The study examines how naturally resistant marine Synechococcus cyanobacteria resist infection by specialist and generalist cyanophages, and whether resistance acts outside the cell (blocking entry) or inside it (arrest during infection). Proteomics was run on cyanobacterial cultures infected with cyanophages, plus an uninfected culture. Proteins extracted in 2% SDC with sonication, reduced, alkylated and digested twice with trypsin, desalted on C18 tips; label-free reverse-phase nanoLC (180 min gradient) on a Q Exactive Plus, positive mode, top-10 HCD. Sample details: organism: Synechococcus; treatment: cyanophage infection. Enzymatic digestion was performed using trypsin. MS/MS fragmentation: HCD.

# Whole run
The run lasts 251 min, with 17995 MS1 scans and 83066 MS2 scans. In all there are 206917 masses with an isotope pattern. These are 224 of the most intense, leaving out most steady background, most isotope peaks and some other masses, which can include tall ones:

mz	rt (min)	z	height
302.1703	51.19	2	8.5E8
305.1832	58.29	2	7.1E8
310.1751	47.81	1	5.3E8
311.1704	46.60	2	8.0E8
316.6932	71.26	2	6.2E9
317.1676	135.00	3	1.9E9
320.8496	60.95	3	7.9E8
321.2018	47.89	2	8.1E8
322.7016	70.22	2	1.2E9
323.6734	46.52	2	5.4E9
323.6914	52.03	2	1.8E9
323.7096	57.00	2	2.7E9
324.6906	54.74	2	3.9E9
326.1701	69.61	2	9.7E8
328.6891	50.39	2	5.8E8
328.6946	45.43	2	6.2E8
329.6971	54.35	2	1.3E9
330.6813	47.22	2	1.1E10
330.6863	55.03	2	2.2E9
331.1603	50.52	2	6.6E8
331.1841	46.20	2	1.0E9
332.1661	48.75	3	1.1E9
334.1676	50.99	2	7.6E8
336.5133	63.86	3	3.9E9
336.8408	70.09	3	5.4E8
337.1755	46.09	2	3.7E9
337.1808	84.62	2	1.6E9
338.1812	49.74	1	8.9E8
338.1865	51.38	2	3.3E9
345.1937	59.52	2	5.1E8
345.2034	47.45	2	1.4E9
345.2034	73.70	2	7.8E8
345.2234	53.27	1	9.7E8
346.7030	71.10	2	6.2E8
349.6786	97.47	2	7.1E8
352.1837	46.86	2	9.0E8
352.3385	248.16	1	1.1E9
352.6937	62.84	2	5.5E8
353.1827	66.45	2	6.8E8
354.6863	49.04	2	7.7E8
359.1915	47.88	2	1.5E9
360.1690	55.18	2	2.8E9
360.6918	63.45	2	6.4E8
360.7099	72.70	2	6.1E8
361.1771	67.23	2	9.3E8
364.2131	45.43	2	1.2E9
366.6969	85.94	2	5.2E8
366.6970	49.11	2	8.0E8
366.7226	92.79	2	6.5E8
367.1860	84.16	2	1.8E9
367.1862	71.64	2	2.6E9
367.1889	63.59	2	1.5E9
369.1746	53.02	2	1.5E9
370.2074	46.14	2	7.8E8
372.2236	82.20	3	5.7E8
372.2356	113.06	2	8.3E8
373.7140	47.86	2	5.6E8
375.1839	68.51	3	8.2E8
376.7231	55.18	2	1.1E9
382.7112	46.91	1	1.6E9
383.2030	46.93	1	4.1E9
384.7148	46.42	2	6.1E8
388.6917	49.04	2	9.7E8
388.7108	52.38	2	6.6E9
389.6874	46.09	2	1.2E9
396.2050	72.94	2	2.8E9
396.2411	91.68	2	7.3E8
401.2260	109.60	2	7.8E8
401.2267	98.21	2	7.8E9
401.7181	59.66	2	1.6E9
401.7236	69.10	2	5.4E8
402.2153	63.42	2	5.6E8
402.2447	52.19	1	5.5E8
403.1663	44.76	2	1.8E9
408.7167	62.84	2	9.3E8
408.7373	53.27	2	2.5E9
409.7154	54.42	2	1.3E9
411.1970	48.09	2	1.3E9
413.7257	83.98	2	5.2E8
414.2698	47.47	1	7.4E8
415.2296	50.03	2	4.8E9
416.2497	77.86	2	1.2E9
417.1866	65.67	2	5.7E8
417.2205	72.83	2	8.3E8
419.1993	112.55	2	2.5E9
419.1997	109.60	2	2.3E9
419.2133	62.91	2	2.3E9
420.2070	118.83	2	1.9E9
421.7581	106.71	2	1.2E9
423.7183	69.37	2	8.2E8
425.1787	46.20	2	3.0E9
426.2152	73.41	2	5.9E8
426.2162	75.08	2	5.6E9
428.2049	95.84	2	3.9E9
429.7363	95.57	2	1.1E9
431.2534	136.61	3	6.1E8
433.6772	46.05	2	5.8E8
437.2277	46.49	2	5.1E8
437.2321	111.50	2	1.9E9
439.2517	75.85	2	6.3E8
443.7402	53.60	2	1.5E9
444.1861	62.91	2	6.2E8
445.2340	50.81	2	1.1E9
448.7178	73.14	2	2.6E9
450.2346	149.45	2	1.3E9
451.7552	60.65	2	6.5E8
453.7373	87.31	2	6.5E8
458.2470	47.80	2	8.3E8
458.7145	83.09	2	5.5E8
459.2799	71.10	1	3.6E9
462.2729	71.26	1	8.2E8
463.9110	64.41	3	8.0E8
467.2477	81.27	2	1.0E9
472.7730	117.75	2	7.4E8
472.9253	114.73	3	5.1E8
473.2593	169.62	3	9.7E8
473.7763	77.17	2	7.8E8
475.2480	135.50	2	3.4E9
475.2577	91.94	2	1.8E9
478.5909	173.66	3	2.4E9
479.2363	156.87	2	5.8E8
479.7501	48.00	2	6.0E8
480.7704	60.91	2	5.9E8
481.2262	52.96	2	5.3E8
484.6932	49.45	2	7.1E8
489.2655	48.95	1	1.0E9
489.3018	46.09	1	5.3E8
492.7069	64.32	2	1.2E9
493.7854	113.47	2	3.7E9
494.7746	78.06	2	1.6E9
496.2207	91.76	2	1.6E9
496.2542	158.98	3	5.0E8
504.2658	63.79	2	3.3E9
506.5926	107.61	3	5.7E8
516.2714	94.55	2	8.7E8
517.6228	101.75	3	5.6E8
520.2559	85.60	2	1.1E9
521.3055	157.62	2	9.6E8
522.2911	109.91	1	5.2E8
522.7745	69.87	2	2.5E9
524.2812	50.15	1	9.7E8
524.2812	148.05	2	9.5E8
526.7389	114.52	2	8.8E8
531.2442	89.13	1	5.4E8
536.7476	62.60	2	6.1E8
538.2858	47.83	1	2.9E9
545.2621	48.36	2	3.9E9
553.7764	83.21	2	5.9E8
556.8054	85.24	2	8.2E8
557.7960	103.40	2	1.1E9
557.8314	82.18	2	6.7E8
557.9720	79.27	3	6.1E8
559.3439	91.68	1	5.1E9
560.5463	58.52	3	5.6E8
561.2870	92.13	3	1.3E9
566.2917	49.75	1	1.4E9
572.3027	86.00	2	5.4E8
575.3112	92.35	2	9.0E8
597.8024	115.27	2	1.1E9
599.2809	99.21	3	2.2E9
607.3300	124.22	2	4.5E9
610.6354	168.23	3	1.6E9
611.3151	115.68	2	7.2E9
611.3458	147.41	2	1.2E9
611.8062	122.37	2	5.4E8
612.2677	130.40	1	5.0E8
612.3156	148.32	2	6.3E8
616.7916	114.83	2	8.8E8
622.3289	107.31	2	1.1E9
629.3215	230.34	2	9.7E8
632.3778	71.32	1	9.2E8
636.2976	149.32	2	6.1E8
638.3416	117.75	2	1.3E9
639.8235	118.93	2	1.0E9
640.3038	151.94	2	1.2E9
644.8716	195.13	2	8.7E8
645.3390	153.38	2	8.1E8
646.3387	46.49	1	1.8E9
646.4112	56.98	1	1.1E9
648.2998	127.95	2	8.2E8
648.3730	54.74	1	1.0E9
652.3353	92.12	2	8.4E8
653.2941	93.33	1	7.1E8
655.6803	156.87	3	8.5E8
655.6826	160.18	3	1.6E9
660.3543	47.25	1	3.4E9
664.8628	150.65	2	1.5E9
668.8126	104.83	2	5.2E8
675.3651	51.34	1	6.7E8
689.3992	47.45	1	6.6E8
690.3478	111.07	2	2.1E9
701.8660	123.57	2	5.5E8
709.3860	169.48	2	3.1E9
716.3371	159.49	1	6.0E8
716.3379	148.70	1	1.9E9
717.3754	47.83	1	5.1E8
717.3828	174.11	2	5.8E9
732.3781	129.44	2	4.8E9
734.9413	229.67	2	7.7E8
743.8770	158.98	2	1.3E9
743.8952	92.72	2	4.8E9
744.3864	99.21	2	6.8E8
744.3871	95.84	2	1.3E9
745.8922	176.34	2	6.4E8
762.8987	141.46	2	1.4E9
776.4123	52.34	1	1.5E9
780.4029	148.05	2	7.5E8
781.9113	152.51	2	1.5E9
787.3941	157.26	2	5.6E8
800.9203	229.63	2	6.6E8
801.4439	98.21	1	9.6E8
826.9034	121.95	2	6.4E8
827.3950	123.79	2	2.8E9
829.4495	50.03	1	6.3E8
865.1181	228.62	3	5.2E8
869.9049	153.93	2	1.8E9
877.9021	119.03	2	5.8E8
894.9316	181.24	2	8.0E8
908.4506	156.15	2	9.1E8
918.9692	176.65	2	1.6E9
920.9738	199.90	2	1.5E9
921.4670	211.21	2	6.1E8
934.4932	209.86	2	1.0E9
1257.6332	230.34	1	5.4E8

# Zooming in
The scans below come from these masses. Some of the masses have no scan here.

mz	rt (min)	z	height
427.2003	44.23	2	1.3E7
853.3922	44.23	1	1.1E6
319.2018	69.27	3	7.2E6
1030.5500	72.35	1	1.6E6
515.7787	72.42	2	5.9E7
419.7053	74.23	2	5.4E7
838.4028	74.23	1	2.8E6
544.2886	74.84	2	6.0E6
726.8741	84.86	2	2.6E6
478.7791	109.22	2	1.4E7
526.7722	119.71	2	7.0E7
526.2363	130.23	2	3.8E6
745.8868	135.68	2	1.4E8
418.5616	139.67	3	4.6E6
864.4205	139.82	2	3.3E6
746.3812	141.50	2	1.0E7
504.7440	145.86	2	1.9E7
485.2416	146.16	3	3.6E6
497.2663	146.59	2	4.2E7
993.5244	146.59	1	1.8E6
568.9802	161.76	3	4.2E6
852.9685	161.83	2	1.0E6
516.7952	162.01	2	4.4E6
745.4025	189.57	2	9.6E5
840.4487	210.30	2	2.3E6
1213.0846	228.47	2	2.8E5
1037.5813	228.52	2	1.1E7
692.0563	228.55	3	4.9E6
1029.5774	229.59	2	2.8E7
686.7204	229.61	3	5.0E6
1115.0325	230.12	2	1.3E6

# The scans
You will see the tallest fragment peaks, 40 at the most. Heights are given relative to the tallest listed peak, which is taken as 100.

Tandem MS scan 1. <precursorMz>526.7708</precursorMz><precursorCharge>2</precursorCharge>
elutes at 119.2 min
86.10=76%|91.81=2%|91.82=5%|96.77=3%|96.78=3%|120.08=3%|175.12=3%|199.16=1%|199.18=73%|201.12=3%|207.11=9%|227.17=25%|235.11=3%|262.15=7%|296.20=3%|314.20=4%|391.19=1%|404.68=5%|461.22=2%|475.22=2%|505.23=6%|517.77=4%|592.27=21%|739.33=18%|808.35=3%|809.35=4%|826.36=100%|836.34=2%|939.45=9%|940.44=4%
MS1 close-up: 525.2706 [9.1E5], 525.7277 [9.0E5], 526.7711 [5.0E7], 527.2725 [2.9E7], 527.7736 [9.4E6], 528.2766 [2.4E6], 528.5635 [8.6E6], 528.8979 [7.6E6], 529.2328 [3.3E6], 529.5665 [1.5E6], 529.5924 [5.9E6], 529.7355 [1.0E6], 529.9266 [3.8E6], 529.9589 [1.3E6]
Candidate: LLSFSNESR
ID confidence: very strong, 99%
Runners-up: none
Annotated peaks: 826.36 y7, 86.10 imm(L/I), 199.18 a2, 227.17 b2, 592.27 y5, 739.33 y6, 939.45 y8, 207.11 int(SF-CO), 262.15 y2, 505.23 y4, 404.68 y7-H2O 2+, 314.20 b3, 517.77 parent-H2O 2+, 120.08 imm(F), 296.20 b3-H2O, 201.12 int(LS), 235.11 int(SF), 808.35 y7-H2O, 175.12 y1, 461.22 y8-H2O 2+, 391.19 y3

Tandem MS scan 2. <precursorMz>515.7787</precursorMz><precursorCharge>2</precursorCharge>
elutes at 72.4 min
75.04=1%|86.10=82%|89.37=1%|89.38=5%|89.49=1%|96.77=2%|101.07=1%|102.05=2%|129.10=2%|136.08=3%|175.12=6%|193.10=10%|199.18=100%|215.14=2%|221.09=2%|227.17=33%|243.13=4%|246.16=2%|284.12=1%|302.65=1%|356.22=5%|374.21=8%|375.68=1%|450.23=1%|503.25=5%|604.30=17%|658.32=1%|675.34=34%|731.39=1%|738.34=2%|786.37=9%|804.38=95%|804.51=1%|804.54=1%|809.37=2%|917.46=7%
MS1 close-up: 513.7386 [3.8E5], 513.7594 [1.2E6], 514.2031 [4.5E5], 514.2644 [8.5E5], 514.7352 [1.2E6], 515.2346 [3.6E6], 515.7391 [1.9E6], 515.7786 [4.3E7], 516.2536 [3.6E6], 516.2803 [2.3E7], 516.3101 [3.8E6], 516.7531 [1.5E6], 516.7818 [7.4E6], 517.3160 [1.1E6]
Candidate: LIEATEQAR
ID confidence: very strong, 99%
Runners-up: none
Annotated peaks: 199.18 a2, 804.38 y7, 86.10 imm(L/I), 675.34 y6, 227.17 b2, 604.30 y5, 786.37 y7-H2O, 374.21 y3, 917.46 y8, 175.12 y1, 503.25 y4, 356.22 b3, 243.13 int(IE), 102.05 imm(E), 246.16 y2, 215.14 int(IE-CO), 302.65 y5 2+, 101.07 imm(Q), 658.32 y6-NH3, 450.23 y8-H2O 2+

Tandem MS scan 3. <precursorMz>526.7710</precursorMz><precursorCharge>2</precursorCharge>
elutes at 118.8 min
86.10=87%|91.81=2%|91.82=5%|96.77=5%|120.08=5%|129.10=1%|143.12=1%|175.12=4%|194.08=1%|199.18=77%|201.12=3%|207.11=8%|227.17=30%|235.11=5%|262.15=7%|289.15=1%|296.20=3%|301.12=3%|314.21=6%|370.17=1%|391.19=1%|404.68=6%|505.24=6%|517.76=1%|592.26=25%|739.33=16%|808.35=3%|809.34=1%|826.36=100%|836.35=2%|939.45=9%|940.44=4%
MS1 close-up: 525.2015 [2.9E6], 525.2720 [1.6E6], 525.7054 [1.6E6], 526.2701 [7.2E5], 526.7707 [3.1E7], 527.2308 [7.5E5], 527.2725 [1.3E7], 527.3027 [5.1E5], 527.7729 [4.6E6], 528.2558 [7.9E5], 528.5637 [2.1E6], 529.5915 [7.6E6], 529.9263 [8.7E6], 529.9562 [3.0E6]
The same precursor as scan 1 and at about the same time. The peaks in common include that scan's y1, y2, y3, y4, y5, y6, y7 and y8.
Candidate: LLSFSNESR
ID confidence: very strong, 99%
Runners-up: none
Annotated peaks: 826.36 y7, 86.10 imm(L/I), 199.18 a2, 227.17 b2, 592.26 y5, 739.33 y6, 939.45 y8, 207.11 int(SF-CO), 262.15 y2, 404.68 y7-H2O 2+, 314.21 b3, 505.24 y4, 120.08 imm(F), 235.11 int(SF), 175.12 y1, 808.35 y7-H2O, 296.20 b3-H2O, 201.12 int(LS), 370.17 y6 2+, 517.76 parent-H2O 2+, 809.34 y7-NH3, 391.19 y3

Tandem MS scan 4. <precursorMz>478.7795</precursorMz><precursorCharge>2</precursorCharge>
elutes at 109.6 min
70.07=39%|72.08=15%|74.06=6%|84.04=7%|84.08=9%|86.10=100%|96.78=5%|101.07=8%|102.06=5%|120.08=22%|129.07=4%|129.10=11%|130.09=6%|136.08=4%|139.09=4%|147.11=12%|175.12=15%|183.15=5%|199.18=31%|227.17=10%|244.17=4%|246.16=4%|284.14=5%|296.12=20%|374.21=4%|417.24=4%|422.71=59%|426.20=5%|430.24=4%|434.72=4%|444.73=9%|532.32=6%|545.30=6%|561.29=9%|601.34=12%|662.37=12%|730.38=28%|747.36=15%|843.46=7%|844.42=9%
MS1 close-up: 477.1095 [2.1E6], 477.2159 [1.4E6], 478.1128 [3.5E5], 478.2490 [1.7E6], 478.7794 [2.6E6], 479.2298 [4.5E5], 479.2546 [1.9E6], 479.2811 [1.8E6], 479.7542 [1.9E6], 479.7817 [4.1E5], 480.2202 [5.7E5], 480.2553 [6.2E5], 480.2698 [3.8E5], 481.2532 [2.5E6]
Candidate: LLENLQAR
ID confidence: very strong, 99%
Runners-up: none
Annotated peaks: 86.10 imm(L/I), 199.18 a2, 730.38 y6, 175.12 y1, 601.34 y5, 227.17 b2, 101.07 imm(Q), 84.04 imm(E-H2O), 843.46 y7, 102.06 imm(E), 374.21 y3, 246.16 y2

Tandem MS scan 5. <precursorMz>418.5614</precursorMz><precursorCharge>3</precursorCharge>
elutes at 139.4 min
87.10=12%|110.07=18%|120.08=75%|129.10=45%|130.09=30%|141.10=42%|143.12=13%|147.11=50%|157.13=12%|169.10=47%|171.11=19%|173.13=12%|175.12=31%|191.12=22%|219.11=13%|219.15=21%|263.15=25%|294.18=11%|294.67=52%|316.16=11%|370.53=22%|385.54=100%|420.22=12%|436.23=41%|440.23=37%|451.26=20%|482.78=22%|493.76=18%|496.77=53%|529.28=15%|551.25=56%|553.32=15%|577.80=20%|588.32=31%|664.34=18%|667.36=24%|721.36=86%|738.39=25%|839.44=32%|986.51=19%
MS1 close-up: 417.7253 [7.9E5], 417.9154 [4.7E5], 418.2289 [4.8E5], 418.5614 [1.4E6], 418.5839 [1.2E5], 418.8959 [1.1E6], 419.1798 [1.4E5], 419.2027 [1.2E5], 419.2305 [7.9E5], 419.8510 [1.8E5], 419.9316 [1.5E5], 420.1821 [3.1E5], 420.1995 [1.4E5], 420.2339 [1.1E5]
Candidate: VPAFTAGK(+57.02)MFK
ID confidence: weak, 55%
Runners-up: VPAFTAGKM(+57.02)FK - very weak, 10%
Annotated peaks, taking the likeliest candidate: 385.54 y10 3+, 120.08 imm(F), 147.11 y1, 129.10 y1-H2O, 839.44 y7, 130.09 y1-NH3, 738.39 y6, 667.36 y5, 577.80 y10 2+, 986.51 y8, 493.76 y8 2+, 529.28 y9 2+, 420.22 y7 2+, 294.18 y2, 316.16 int(PAF)

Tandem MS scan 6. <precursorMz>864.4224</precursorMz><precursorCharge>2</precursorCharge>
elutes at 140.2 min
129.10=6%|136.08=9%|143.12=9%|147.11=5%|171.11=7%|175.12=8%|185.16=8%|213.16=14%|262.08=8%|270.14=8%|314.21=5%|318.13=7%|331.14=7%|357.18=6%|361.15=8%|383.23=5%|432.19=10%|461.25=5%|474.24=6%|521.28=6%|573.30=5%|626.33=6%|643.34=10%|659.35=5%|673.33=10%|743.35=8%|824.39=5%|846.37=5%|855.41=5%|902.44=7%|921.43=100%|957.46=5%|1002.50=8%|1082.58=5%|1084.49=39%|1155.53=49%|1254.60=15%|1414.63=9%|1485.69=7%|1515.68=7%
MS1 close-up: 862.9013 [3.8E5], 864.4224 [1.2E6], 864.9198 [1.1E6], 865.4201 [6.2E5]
Candidate: VLTC(+57.02)VAYPTSDC(+57.02)TIK
ID confidence: very strong, 99%
Runners-up: none
Annotated peaks: 921.43 y8, 1155.53 y10, 1084.49 y9, 1254.60 y11, 213.16 b2, 432.19 int(TC(+57.02)VA), 136.08 imm(Y), 1414.63 y12, 143.12 int(VA-CO), 185.16 a2, 361.15 int(TC(+57.02)V), 262.08 int(TC(+57.02)), 331.14 int(C(+57.02)VA), 1515.68 y13, 171.11 int(VA), 521.28 y4, 474.24 b4, 129.10 y1-H2O, 626.33 b6-H2O, 573.30 b5, 824.39 y7, 855.41 parent-H2O 2+, 314.21 b3, 147.11 y1

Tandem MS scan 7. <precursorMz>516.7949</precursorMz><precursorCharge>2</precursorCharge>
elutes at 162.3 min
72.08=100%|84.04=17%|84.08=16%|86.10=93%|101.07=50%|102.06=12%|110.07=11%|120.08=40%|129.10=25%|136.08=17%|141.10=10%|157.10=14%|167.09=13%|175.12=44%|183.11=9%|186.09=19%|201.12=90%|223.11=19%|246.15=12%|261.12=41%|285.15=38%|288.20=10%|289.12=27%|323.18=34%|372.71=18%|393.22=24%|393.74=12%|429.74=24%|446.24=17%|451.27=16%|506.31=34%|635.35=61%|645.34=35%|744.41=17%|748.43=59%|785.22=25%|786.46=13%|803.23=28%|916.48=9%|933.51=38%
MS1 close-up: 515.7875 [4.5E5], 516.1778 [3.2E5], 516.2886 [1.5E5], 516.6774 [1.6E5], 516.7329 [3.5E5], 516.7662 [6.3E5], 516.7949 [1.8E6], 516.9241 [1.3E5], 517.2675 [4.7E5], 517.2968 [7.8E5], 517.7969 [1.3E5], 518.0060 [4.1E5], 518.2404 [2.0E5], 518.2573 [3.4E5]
Candidate: VGQLELFAR
ID confidence: weak, 50%
Runners-up: VGQIELFAR - weak, 50%
Annotated peaks, taking the likeliest candidate: 72.08 imm(V), 86.10 imm(L/I), 635.35 y5, 748.43 y6, 101.07 imm(Q), 175.12 y1, 120.08 imm(F), 285.15 b3, 933.51 y8, 506.31 y4, 129.10 a2, 393.22 y3, 429.74 y7-H2O 2+, 186.09 int(GQ), 84.04 imm(E-H2O), 157.10 b2, 246.15 y2, 102.06 imm(E), 916.48 y8-NH3

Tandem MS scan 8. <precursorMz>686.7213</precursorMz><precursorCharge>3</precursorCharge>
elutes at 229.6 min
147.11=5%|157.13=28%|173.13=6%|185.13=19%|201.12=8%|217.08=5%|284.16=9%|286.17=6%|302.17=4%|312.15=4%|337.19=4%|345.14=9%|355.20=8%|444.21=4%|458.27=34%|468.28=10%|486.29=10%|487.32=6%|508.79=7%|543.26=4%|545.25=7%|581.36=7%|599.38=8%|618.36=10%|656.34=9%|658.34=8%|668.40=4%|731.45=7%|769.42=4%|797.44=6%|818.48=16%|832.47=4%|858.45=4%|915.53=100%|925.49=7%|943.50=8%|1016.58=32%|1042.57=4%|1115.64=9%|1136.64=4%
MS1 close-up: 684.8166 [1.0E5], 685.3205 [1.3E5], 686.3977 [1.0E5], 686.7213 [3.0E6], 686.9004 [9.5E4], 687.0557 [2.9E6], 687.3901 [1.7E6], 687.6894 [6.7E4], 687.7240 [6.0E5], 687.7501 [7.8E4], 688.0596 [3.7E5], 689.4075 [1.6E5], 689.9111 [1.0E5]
Candidate: ALTSLLSEQVTPSLMNLLK
ID confidence: very strong, 99%
Runners-up: none
Annotated peaks: 915.53 y8, 458.27 y8 2+, 1016.58 y9, 157.13 a2, 185.13 b2, 818.48 y7, 468.28 b5-H2O, 618.36 y5, 486.29 b5, 1115.64 y10, 345.14 int(SEQ), 656.34 int(PSLMNL), 284.16 int(LTS-H2O), 599.38 b6, 201.12 int(SL), 943.50 b9, 355.20 b4-H2O, 925.49 b9-H2O, 581.36 b6-H2O, 731.45 y6, 508.79 y9 2+, 173.13 int(SL-CO), 286.17 b3, 797.44 b8-H2O, 487.32 y4, 217.08 int(SE), 147.11 y1, 444.21 int(SEQV), 1042.57 b10, 302.17 int(LTS), 668.40 b7-H2O, 543.26 int(PSLMN)

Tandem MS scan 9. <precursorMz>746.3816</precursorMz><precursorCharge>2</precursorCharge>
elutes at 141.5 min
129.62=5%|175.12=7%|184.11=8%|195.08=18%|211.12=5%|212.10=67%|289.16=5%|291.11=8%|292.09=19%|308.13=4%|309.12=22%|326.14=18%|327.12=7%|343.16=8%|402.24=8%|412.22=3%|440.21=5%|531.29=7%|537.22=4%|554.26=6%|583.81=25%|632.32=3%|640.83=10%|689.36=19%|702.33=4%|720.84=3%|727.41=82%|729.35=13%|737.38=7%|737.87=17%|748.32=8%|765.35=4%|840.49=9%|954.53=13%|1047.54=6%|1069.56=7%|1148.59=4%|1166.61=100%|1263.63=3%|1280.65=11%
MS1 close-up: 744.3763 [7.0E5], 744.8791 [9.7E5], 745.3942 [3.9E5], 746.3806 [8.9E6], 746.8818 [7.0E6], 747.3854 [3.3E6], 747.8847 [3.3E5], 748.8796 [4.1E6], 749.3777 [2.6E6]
Candidate: NPNPN(+0.98)NLPVELNR
ID confidence: very strong, 99%
Runners-up: none
Annotated peaks: 1166.61 y10, 727.41 y6, 212.10 b2, 583.81 y10 2+, 309.12 b3-NH3, 689.36 y12 2+, 326.14 b3, 195.08 b2-NH3, 737.87 parent-NH3 2+, 954.53 y8, 1280.65 y11, 640.83 y11 2+, 840.49 y7, 402.24 y3, 748.32 b7-NH3, 184.11 a2, 531.29 y4, 1069.56 y9, 175.12 y1, 289.16 y2, 440.21 int(PN(+0.98)NL), 765.35 b7, 308.13 b3-H2O, 1263.63 y11-NH3, 632.32 y11-NH3 2+

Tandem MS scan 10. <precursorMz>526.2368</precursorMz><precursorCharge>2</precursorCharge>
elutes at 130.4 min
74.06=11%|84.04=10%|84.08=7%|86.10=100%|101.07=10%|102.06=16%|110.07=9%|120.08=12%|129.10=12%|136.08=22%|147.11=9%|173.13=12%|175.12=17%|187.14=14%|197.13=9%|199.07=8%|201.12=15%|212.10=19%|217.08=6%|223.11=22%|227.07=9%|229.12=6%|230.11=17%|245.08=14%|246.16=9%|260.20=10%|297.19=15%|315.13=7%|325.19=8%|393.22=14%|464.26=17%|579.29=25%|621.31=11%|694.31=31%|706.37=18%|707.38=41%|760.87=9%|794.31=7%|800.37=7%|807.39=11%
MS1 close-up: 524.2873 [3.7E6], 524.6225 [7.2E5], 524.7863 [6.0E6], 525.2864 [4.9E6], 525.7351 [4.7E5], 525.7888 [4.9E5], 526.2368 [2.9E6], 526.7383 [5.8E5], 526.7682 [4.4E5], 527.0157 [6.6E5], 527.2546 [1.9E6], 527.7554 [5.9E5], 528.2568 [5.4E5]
Candidate: EDLDDAFAR
ID confidence: very strong, 99%
Runners-up: none
Annotated peaks: 86.10 imm(L/I), 694.31 y6, 579.29 y5, 464.26 y4, 175.12 y1, 102.06 a1, 201.12 int(DL-CO), 393.22 y3, 245.08 b2, 120.08 imm(F), 807.39 y7, 84.04 imm(E-H2O), 227.07 b2-H2O, 246.16 y2, 217.08 a2, 229.12 int(DL)

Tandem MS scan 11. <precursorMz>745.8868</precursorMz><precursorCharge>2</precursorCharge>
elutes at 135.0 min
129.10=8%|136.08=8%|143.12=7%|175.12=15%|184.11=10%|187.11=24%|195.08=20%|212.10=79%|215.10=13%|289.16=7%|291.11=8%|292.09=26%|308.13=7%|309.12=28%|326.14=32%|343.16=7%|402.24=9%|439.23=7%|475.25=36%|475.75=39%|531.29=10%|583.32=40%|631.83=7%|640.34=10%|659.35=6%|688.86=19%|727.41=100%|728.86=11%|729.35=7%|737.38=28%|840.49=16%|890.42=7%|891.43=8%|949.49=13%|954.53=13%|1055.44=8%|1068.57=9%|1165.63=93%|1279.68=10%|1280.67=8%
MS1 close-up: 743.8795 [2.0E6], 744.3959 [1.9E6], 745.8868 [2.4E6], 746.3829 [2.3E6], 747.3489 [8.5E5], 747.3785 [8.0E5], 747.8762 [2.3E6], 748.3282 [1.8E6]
Relative to scan 9, the neutral mass is about 0.99 Da lighter. Recurring here: scan 9's b3, y1, y2, y3, y4, y6, y7 and y8. Moved by the same mass, divided by the ion's charge: scan 9's y9 to 1068.57, y10 to 1165.63, y10 2+ to 583.32, y11 to 1279.68, y11 2+ to 640.34.
Candidate: NPNPNNLPVELNR
ID confidence: very strong, 99%
Runners-up: none
Annotated peaks: 727.41 y6, 1165.63 y10, 212.10 b2, 583.32 y10 2+, 326.14 b3, 309.12 b3-NH3, 737.38 parent-NH3 2+, 195.08 b2-NH3, 688.86 y12 2+, 840.49 y7, 175.12 y1, 954.53 y8, 184.11 a2, 1279.68 y11, 531.29 y4, 640.34 y11 2+, 402.24 y3, 1068.57 y9, 289.16 y2, 439.23 int(PNNL), 631.83 y11-NH3 2+, 308.13 b3-H2O

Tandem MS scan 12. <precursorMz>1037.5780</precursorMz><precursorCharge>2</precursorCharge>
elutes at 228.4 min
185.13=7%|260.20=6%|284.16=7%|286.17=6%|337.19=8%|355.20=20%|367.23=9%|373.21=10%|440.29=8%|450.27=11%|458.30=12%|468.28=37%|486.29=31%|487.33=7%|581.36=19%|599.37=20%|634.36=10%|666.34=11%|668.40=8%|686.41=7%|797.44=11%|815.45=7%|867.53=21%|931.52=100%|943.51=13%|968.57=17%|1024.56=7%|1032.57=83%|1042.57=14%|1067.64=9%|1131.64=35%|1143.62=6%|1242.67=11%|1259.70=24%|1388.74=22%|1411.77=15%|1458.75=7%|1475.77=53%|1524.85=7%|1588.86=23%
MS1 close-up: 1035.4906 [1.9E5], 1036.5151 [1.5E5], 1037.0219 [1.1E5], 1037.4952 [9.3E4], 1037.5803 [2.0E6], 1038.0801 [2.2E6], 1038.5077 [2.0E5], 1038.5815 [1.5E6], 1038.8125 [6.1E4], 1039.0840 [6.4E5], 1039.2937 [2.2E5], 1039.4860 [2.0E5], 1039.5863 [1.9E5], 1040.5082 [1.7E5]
Against scan 8, this peptide measures about 16.00 Da heavier. The peaks in common include scan 8's b2, b3, b5, b6, b9, b10 and y4. Shifted by that mass: scan 8's y5 to 634.36, y8 to 931.52, y9 to 1032.57, y10 to 1131.64.
Candidate: ALTSLLSEQVTPSLM(+15.99)NLLK
ID confidence: very strong, 99%
Runners-up: none
Annotated peaks: 931.52 y8, 1032.57 y9, 1475.77 y13, 468.28 b5-H2O, 1131.64 y10, 486.29 b5, 1259.70 y11, 1588.86 y14, 1388.74 y12, 867.53 y8-CH4SO, 355.20 b4-H2O, 599.37 b6, 581.36 b6-H2O, 968.57 y9-CH4SO, 1411.77 y13-CH4SO, 1042.57 b10, 943.51 b9, 458.30 a5, 1242.67 y11-NH3, 797.44 b8-H2O, 373.21 b4, 634.36 y5, 1067.64 y10-CH4SO, 668.40 b7-H2O, 185.13 b2, 487.33 y4, 686.41 b7, 1458.75 y13-NH3, 1524.85 y14-CH4SO, 815.45 b8, 1024.56 b10-H2O, 260.20 y2, 1143.62 b11, 286.17 b3

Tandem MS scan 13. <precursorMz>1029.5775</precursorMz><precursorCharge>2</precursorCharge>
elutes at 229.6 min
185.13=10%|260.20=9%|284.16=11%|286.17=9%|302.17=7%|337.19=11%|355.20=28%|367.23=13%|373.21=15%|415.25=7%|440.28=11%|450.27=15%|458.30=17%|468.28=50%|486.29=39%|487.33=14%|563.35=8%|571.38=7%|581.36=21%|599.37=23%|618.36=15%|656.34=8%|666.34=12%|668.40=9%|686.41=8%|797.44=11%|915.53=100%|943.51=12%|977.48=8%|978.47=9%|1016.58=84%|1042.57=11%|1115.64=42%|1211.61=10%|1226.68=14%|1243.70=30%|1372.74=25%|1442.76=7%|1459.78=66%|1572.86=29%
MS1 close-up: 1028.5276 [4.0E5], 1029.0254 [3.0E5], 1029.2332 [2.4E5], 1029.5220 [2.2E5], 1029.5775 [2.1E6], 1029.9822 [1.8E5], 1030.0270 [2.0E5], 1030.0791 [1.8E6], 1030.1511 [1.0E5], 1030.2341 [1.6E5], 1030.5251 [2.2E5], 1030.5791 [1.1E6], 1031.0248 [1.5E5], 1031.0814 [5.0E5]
The same neutral mass as scan 8, at another charge and at about the same time. Recurring here: scan 8's b6, b9, b10, y4, y5, y8, y9 and y10.
Candidate: ALTSLLSEQVTPSLMNLLK
ID confidence: very strong, 99%
Runners-up: none
Annotated peaks: 915.53 y8, 1016.58 y9, 1459.78 y13, 468.28 b5-H2O, 1115.64 y10, 486.29 b5, 1243.70 y11, 1572.86 y14, 355.20 b4-H2O, 1372.74 y12, 599.37 b6, 581.36 b6-H2O, 458.30 a5, 618.36 y5, 373.21 b4, 1226.68 y11-NH3, 487.33 y4, 943.51 b9, 1042.57 b10, 284.16 int(LTS-H2O), 797.44 b8-H2O, 185.13 b2, 286.17 b3, 668.40 b7-H2O, 260.20 y2, 686.41 b7, 656.34 int(PSLMNL), 1442.76 y13-NH3, 302.17 int(LTS), 571.38 a6, 415.25 int(LTSL)

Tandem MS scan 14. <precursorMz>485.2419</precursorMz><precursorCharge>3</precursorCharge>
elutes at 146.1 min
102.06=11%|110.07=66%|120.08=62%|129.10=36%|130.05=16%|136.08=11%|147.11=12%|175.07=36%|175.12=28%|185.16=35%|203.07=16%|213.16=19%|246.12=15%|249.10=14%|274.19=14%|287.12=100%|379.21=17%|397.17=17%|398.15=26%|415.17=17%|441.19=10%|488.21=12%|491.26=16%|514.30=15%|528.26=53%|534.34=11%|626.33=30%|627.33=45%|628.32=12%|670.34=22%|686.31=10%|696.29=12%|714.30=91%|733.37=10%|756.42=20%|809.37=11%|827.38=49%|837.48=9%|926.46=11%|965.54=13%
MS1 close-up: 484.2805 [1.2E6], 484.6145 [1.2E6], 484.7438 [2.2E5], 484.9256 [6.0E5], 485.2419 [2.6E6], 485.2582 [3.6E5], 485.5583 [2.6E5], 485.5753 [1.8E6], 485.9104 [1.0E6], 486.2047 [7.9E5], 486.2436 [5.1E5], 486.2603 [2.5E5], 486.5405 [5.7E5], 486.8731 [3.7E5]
Candidate: DSERPEIVLQHM
ID confidence: very strong, 99%
Runners-up: none
Annotated peaks: 287.12 y2, 714.30 b6, 110.07 imm(H), 528.26 y4, 827.38 b7, 627.33 y5, 175.07 a2, 185.16 int(IV-CO), 626.33 y10 2+, 398.15 y3-NH3, 213.16 int(IV), 397.17 y3-H2O, 415.17 y3, 379.21 int(LQH), 203.07 b2, 696.29 b6-H2O, 488.21 b4, 926.46 b8, 102.06 imm(E), 809.37 b7-H2O, 686.31 a6

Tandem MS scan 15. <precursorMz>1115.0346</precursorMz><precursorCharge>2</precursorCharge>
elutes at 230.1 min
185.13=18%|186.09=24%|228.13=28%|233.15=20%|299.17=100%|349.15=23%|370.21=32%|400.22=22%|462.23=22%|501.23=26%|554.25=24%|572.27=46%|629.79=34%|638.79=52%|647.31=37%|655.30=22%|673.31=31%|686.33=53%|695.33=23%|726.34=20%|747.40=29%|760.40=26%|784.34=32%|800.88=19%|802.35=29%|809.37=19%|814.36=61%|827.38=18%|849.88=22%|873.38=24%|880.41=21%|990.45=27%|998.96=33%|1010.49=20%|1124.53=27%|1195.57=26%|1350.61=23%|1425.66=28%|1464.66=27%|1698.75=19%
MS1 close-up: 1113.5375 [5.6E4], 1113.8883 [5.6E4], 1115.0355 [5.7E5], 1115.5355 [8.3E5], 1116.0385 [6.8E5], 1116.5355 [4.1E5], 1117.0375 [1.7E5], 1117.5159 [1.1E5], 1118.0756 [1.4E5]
Candidate: GLSGDAATEANSYINYAINALT
ID confidence: strong, 90%
Runners-up: none
Annotated peaks: 299.17 int(AIN), 572.27 b7, 370.21 int(AINA), 784.34 b9-H2O, 673.31 b8, 747.40 y7-H2O, 802.35 b9, 1464.66 b15, 501.23 b6, 873.38 b10, 554.25 b7-H2O, 1350.61 b14, 349.15 int(NYA), 655.30 b8-H2O, 400.22 y4-H2O, 462.23 int(INYA), 233.15 y2, 1698.75 b17

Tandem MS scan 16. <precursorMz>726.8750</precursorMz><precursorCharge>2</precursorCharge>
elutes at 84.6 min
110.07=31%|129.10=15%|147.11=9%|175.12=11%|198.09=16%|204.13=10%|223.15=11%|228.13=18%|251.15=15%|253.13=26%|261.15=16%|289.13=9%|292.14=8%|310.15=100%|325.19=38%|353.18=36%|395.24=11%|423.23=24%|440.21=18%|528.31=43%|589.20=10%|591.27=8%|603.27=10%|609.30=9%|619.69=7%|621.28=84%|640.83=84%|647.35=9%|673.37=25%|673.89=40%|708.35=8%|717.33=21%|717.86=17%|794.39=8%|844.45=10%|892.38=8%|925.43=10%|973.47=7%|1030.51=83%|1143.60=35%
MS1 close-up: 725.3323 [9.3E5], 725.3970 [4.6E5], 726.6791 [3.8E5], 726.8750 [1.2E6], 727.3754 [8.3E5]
Candidate: TAHIGETNTPGLGGK
ID confidence: very strong, 99%
Runners-up: none
Annotated peaks: 310.15 b3, 640.83 y13 2+, 1030.51 y11, 528.31 y6, 325.19 int(PGLG), 1143.60 y12, 110.07 imm(H), 423.23 b4, 228.13 int(GLG), 717.86 parent-H2O 2+, 261.15 y3, 129.10 y1-H2O, 251.15 int(HI), 223.15 int(HI-CO), 395.24 a4, 204.13 y2, 925.43 b9, 844.45 y9, 147.11 y1, 609.30 b6, 292.14 b3-H2O

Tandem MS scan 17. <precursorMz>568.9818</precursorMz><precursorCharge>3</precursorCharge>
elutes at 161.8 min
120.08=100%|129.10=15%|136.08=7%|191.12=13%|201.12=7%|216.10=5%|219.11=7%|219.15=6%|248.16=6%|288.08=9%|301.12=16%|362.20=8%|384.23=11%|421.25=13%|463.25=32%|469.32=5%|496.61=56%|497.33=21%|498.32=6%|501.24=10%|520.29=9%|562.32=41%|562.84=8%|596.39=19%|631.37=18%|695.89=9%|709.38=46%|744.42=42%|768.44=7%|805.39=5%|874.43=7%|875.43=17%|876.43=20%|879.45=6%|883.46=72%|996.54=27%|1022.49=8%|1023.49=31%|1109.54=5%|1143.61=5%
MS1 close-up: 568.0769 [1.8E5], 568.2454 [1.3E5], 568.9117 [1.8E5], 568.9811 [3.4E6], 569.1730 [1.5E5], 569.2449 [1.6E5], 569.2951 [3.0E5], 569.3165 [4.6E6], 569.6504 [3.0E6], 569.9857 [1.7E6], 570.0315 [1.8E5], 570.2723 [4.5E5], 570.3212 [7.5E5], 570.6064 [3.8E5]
Candidate: RVQLVGDDLFVTNTK
ID confidence: very strong, 99%
Runners-up: none
Annotated peaks: 120.08 b2-NH3 2+, 883.46 b8, 709.38 y6, 562.32 y5, 463.25 y4, 996.54 b9, 596.39 b5, 129.10 y1-H2O, 384.23 b3, 288.08 int(GDD), 362.20 y3, 768.44 b7, 201.12 int(VT), 248.16 y2, 1143.61 b10, 216.10 int(TN), 1109.54 y10

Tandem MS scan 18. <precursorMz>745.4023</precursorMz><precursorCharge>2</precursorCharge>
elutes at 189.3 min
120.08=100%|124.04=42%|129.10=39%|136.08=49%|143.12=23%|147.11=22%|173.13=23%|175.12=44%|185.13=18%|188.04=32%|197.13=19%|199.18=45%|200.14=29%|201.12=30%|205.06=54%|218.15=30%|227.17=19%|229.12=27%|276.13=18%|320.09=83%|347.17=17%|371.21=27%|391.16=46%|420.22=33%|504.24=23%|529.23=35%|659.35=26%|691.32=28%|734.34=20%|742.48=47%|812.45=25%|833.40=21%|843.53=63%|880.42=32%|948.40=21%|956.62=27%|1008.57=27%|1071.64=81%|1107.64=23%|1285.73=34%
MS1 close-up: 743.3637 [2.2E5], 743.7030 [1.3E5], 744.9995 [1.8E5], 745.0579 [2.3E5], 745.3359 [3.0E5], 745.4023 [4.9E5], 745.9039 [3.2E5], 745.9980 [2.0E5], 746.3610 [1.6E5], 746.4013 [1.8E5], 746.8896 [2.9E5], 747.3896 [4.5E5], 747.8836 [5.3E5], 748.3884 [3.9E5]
Candidate: GM(+15.99)DVDLTGLQLIAK
ID confidence: very strong, 99%
Runners-up: none
Annotated peaks: 320.09 b3, 1071.64 y10, 843.53 y8, 205.06 b2, 742.48 y7, 129.10 y1-H2O, 1285.73 y12, 218.15 y2, 201.12 y2-NH3, 200.14 y2-H2O, 956.62 y9, 147.11 y1

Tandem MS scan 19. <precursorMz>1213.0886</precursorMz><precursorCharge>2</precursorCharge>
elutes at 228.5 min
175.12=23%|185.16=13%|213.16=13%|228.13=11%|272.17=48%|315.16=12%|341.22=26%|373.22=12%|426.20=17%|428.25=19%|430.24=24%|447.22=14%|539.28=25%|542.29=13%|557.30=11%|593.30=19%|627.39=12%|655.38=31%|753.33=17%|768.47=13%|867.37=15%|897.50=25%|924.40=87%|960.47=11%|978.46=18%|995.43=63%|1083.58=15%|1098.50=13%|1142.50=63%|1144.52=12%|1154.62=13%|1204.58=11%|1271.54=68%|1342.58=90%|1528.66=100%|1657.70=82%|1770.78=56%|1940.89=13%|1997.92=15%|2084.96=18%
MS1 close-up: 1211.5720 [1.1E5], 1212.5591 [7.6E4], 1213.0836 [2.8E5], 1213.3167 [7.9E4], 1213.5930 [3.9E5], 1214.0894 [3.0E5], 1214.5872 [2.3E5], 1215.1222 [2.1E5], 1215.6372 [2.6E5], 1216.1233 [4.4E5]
Candidate: LVQSGGLLEWAEFAGNC(+57.02)YGTPR
ID confidence: strong, 90%
Runners-up: none
Annotated peaks: 1528.66 y13, 1342.58 y12, 924.40 y8, 1657.70 y14, 1271.54 y11, 1142.50 y10, 995.43 y9, 1770.78 y15, 272.17 y2, 655.38 b7, 341.22 b3, 897.50 b9, 430.24 y4, 175.12 y1, 428.25 b4, 593.30 y5, 2084.96 y19, 753.33 y6, 1083.58 b10, 867.37 y7, 1997.92 y18, 1940.89 y17, 1154.62 b11, 213.16 b2, 185.16 a2, 542.29 b6, 373.22 y3, 315.16 int(VQS), 228.13 int(VQ)

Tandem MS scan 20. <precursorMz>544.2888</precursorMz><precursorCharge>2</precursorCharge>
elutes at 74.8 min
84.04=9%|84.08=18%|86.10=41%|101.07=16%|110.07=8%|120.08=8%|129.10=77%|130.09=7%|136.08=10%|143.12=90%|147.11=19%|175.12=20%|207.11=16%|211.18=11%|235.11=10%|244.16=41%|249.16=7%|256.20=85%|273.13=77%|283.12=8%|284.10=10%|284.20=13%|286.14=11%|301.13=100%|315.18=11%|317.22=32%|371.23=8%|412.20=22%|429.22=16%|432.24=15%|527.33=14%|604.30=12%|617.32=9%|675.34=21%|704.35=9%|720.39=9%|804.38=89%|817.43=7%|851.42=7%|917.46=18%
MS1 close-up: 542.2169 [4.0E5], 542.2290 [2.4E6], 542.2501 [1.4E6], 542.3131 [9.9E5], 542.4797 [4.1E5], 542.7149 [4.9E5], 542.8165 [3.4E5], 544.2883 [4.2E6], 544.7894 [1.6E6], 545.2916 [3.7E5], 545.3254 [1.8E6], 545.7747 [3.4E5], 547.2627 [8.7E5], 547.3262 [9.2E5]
Against scan 2, this peptide measures about 57.02 Da heavier. The peaks in common include scan 2's y1, y5, y6, y7 and y8. Shifted by that mass: scan 2's b2 to 284.20.
Candidate: (+57.02)-LIEATEQAR
ID confidence: moderate, 75%
Runners-up: none
Annotated peaks: 143.12 a1, 804.38 y7, 256.20 a2, 86.10 imm(L/I), 675.34 y6, 175.12 y1, 917.46 y8, 101.07 imm(Q), 284.20 b2, 604.30 y5, 84.04 imm(E-H2O)

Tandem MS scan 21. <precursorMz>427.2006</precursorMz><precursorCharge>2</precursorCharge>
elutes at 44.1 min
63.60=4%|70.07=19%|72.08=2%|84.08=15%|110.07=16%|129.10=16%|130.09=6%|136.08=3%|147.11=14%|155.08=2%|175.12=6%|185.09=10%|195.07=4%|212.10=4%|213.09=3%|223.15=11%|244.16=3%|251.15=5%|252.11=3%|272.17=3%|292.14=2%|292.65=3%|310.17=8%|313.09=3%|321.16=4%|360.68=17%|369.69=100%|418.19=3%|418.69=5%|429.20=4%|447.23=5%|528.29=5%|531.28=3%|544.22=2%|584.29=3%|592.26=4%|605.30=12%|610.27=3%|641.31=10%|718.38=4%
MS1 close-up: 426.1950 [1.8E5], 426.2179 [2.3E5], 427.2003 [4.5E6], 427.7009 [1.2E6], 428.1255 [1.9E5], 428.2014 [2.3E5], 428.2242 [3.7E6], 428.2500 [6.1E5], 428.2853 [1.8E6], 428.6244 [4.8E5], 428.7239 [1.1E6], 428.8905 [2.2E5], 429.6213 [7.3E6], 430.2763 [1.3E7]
Candidate: DPGHHYK
ID confidence: very strong, 99%
Runners-up: none
Annotated peaks: 369.69 y6 2+, 70.07 imm(P), 129.10 y1-H2O, 110.07 imm(H), 84.08 imm(K-NH3), 147.11 y1, 641.31 y5, 185.09 a2, 310.17 y2, 130.09 y1-NH3, 447.23 y3, 195.07 b2-H2O, 592.26 int(PGHHY), 321.16 y5 2+, 429.20 int(PGHH), 292.65 y4 2+, 136.08 imm(Y), 584.29 y4, 418.19 parent-H2O 2+, 213.09 b2, 155.08 int(PG), 544.22 b5

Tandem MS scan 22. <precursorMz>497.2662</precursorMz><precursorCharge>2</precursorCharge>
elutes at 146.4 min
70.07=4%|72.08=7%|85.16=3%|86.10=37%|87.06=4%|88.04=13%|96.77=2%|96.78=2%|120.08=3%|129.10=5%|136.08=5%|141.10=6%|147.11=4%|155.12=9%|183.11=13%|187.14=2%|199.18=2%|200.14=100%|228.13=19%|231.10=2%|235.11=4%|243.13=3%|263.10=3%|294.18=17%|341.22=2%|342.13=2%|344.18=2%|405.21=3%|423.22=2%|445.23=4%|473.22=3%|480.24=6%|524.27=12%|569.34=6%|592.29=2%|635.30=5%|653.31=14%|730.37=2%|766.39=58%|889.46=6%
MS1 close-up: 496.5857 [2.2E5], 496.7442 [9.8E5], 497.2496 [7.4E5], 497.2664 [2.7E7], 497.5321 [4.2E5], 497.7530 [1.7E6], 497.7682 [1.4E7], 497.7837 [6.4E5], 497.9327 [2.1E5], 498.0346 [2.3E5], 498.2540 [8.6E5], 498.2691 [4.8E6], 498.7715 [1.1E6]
Candidate: NILETEFK
ID confidence: very strong, 99%
Runners-up: none
Annotated peaks: 200.14 a2, 766.39 y6, 86.10 imm(L/I), 228.13 b2, 294.18 y2, 653.31 y5, 524.27 y4, 635.30 y5-H2O, 129.10 y1-H2O, 147.11 y1, 87.06 a1, 120.08 imm(F), 473.22 int(LETE), 243.13 int(LE), 405.21 y3-H2O, 423.22 y3, 344.18 int(LET), 341.22 b3, 231.10 int(ET)

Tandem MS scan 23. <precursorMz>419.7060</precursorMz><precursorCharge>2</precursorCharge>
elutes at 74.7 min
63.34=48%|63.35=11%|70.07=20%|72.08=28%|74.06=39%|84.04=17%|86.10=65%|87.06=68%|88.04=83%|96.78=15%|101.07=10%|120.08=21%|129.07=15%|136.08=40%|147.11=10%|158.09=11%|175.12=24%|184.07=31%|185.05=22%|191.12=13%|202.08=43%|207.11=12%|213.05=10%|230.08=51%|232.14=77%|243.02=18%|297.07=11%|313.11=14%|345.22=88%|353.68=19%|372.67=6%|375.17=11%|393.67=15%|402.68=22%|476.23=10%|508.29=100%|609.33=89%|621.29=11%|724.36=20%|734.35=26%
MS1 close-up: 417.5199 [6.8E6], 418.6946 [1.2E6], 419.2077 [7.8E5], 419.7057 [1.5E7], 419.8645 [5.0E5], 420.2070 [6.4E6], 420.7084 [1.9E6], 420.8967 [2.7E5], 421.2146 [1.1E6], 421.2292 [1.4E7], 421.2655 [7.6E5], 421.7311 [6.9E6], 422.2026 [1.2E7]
Candidate: NDTYLGR
ID confidence: very strong, 99%
Runners-up: none
Annotated peaks: 508.29 y4, 609.33 y5, 345.22 y3, 88.04 imm(D), 232.14 y2, 87.06 a1, 86.10 imm(L/I), 230.08 b2, 202.08 a2, 136.08 imm(Y), 74.06 imm(T), 175.12 y1, 724.36 y6, 353.68 y6-H2O 2+, 313.11 b3-H2O, 158.09 y1-NH3, 213.05 b2-NH3

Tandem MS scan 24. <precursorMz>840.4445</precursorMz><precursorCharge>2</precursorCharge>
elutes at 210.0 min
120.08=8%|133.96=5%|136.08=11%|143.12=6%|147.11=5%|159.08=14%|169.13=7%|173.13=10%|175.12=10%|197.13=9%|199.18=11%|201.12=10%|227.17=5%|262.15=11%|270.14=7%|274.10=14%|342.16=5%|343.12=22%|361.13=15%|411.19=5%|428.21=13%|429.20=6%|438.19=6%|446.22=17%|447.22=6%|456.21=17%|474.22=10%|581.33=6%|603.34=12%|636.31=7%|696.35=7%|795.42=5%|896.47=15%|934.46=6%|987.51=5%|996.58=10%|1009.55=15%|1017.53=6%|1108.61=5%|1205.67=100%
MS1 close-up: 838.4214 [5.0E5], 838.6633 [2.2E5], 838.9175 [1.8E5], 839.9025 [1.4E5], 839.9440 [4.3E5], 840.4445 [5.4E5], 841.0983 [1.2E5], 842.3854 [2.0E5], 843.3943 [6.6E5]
Candidate: unassigned

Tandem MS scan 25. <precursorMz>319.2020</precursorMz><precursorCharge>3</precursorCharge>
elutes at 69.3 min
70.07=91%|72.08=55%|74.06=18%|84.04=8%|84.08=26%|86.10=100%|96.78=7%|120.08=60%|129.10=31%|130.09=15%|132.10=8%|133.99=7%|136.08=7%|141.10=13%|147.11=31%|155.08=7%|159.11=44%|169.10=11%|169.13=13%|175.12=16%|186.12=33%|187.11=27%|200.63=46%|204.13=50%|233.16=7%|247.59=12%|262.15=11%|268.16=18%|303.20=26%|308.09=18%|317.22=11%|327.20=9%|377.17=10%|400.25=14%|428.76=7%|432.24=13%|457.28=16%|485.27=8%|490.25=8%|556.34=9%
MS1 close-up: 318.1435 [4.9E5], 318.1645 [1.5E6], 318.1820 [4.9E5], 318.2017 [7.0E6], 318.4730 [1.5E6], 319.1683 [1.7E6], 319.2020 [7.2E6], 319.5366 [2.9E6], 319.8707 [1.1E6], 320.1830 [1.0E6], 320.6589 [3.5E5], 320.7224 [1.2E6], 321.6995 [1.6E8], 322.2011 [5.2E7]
Candidate: VK(+57.02)ITGPVGK
ID confidence: weak, 50%
Runners-up: (+57.02)-VKITGPVGK - very weak, 20%
Annotated peaks, taking the likeliest candidate: 86.10 imm(L/I), 70.07 imm(P), 72.08 imm(V), 204.13 y2, 200.63 y4 2+, 186.12 y2-H2O, 147.11 y1, 129.10 y1-H2O, 187.11 y2-NH3, 303.20 y3, 84.08 imm(K-NH3), 74.06 y1 2+, 268.16 b2-NH3, 457.28 y5, 130.09 y1-NH3, 400.25 y4, 327.20 b6 2+, 556.34 b5, 428.76 y8 2+, 155.08 int(GP)

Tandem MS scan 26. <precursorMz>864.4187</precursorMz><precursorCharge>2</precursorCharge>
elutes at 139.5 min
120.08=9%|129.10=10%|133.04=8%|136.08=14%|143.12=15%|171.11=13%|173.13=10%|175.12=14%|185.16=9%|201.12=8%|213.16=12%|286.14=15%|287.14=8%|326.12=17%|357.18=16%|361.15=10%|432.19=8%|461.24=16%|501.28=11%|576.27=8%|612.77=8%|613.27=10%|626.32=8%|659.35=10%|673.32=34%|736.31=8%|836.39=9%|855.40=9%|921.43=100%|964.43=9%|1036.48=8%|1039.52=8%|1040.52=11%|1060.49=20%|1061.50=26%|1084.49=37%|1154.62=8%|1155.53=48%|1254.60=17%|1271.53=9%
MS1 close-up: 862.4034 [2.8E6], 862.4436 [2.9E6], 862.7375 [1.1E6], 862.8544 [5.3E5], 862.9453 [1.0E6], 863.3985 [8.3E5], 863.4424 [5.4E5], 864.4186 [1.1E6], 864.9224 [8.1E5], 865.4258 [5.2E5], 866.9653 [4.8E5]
The same precursor as scan 6. The peaks in common include that scan's b2, y8, y9, y10 and y11.
Candidate: VLTC(+57.02)VAYPTSDC(+57.02)TIK
ID confidence: strong, 90%
Runners-up: none
Annotated peaks: 921.43 y8, 1155.53 y10, 1084.49 y9, 1254.60 y11, 286.14 int(PTS), 136.08 imm(Y), 213.16 b2, 129.10 y1-H2O, 361.15 int(TC(+57.02)V), 185.16 a2, 432.19 int(TC(+57.02)VA), 133.04 imm(C(cam))

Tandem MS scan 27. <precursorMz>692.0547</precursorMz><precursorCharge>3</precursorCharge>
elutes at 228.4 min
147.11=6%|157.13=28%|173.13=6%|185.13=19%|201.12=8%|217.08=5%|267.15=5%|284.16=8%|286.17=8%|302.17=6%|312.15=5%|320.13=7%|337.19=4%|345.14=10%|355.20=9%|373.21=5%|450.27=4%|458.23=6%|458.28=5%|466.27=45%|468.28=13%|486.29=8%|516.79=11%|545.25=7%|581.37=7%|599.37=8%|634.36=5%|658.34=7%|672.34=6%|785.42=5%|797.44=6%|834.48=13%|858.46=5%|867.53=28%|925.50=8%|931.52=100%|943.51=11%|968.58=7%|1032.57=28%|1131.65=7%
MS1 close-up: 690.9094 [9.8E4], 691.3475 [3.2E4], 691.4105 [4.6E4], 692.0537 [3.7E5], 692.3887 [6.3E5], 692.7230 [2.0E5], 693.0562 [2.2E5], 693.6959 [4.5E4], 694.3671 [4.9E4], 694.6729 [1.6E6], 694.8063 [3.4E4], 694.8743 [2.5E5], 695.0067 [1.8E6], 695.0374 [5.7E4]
The same neutral mass as scan 12, in a different charge state and at about the same time. Shared peaks include scan 12's b4, b5, b6, b9, y5, y8, y9 and y10.
Candidate: ALTSLLSEQVTPSLM(+15.99)NLLK
ID confidence: very strong, 99%
Runners-up: none
Annotated peaks: 931.52 y8, 466.27 y8 2+, 867.53 y8-CH4SO, 157.13 a2, 1032.57 y9, 185.13 b2, 834.48 y7, 468.28 b5-H2O, 943.51 b9, 516.79 y9 2+, 345.14 int(SEQ), 355.20 b4-H2O, 284.16 int(LTS-H2O), 486.29 b5, 286.17 b3, 925.50 b9-H2O, 599.37 b6, 201.12 int(SL), 968.58 y9-CH4SO, 581.37 b6-H2O, 1131.65 y10, 173.13 int(SL-CO), 147.11 y1, 458.23 int(LSEQ), 797.44 b8-H2O, 672.34 int(PSLM(+15.99)NL), 302.17 int(LTS), 634.36 y5, 217.08 int(SE), 373.21 b4

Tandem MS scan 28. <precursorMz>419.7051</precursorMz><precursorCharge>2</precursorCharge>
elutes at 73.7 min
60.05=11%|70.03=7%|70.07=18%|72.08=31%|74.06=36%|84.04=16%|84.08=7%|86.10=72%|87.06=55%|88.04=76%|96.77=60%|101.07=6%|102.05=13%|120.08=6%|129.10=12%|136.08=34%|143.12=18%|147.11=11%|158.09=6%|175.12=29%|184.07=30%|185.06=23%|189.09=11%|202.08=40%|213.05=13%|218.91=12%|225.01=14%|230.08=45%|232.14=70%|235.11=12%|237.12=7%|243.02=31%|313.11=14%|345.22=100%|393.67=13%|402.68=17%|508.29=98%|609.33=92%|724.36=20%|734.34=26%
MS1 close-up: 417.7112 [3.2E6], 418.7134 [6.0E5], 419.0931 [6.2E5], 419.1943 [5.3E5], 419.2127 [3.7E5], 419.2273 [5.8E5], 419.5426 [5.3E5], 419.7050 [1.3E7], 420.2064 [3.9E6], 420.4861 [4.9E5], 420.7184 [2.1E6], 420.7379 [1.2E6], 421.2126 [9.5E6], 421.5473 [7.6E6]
The same precursor as scan 23. Shared peaks include that scan's b2, y1, y2, y3, y4, y5 and y6.
Candidate: NDTYLGR
ID confidence: very strong, 99%
Runners-up: none
Annotated peaks: 345.22 y3, 508.29 y4, 609.33 y5, 88.04 imm(D), 86.10 imm(L/I), 232.14 y2, 87.06 a1, 230.08 b2, 202.08 a2, 74.06 imm(T), 136.08 imm(Y), 175.12 y1, 724.36 y6, 313.11 b3-H2O, 213.05 b2-NH3, 158.09 y1-NH3

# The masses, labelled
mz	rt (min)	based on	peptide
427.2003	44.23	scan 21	DPGHHYK
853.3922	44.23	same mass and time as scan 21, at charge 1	DPGHHYK
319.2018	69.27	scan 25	VK(+57.02)ITGPVGK (uncertain)
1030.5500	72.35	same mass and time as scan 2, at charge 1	LIEATEQAR
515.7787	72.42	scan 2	LIEATEQAR
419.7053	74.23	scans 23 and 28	NDTYLGR
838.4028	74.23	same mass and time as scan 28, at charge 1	NDTYLGR
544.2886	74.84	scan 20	(+57.02)-LIEATEQAR (uncertain)
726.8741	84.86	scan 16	TAHIGETNTPGLGGK
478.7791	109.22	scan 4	LLENLQAR
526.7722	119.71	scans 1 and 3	LLSFSNESR
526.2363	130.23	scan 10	EDLDDAFAR
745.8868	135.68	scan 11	NPNPNNLPVELNR
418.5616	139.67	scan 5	VPAFTAGK(+57.02)MFK (uncertain)
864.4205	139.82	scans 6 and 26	VLTC(+57.02)VAYPTSDC(+57.02)TIK
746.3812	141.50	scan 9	NPNPN(+0.98)NLPVELNR
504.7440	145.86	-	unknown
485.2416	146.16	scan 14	DSERPEIVLQHM
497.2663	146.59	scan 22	NILETEFK
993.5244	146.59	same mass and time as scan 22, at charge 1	NILETEFK
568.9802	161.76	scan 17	RVQLVGDDLFVTNTK
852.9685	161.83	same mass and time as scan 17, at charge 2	RVQLVGDDLFVTNTK
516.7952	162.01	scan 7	VGQLELFAR (I or L uncertain)
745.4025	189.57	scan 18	GM(+15.99)DVDLTGLQLIAK
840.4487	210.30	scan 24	unknown
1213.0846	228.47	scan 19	LVQSGGLLEWAEFAGNC(+57.02)YGTPR
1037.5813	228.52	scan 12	ALTSLLSEQVTPSLM(+15.99)NLLK
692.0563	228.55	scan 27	ALTSLLSEQVTPSLM(+15.99)NLLK
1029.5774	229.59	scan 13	ALTSLLSEQVTPSLMNLLK
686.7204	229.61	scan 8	ALTSLLSEQVTPSLMNLLK
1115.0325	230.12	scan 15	GLSGDAATEANSYINYAINALT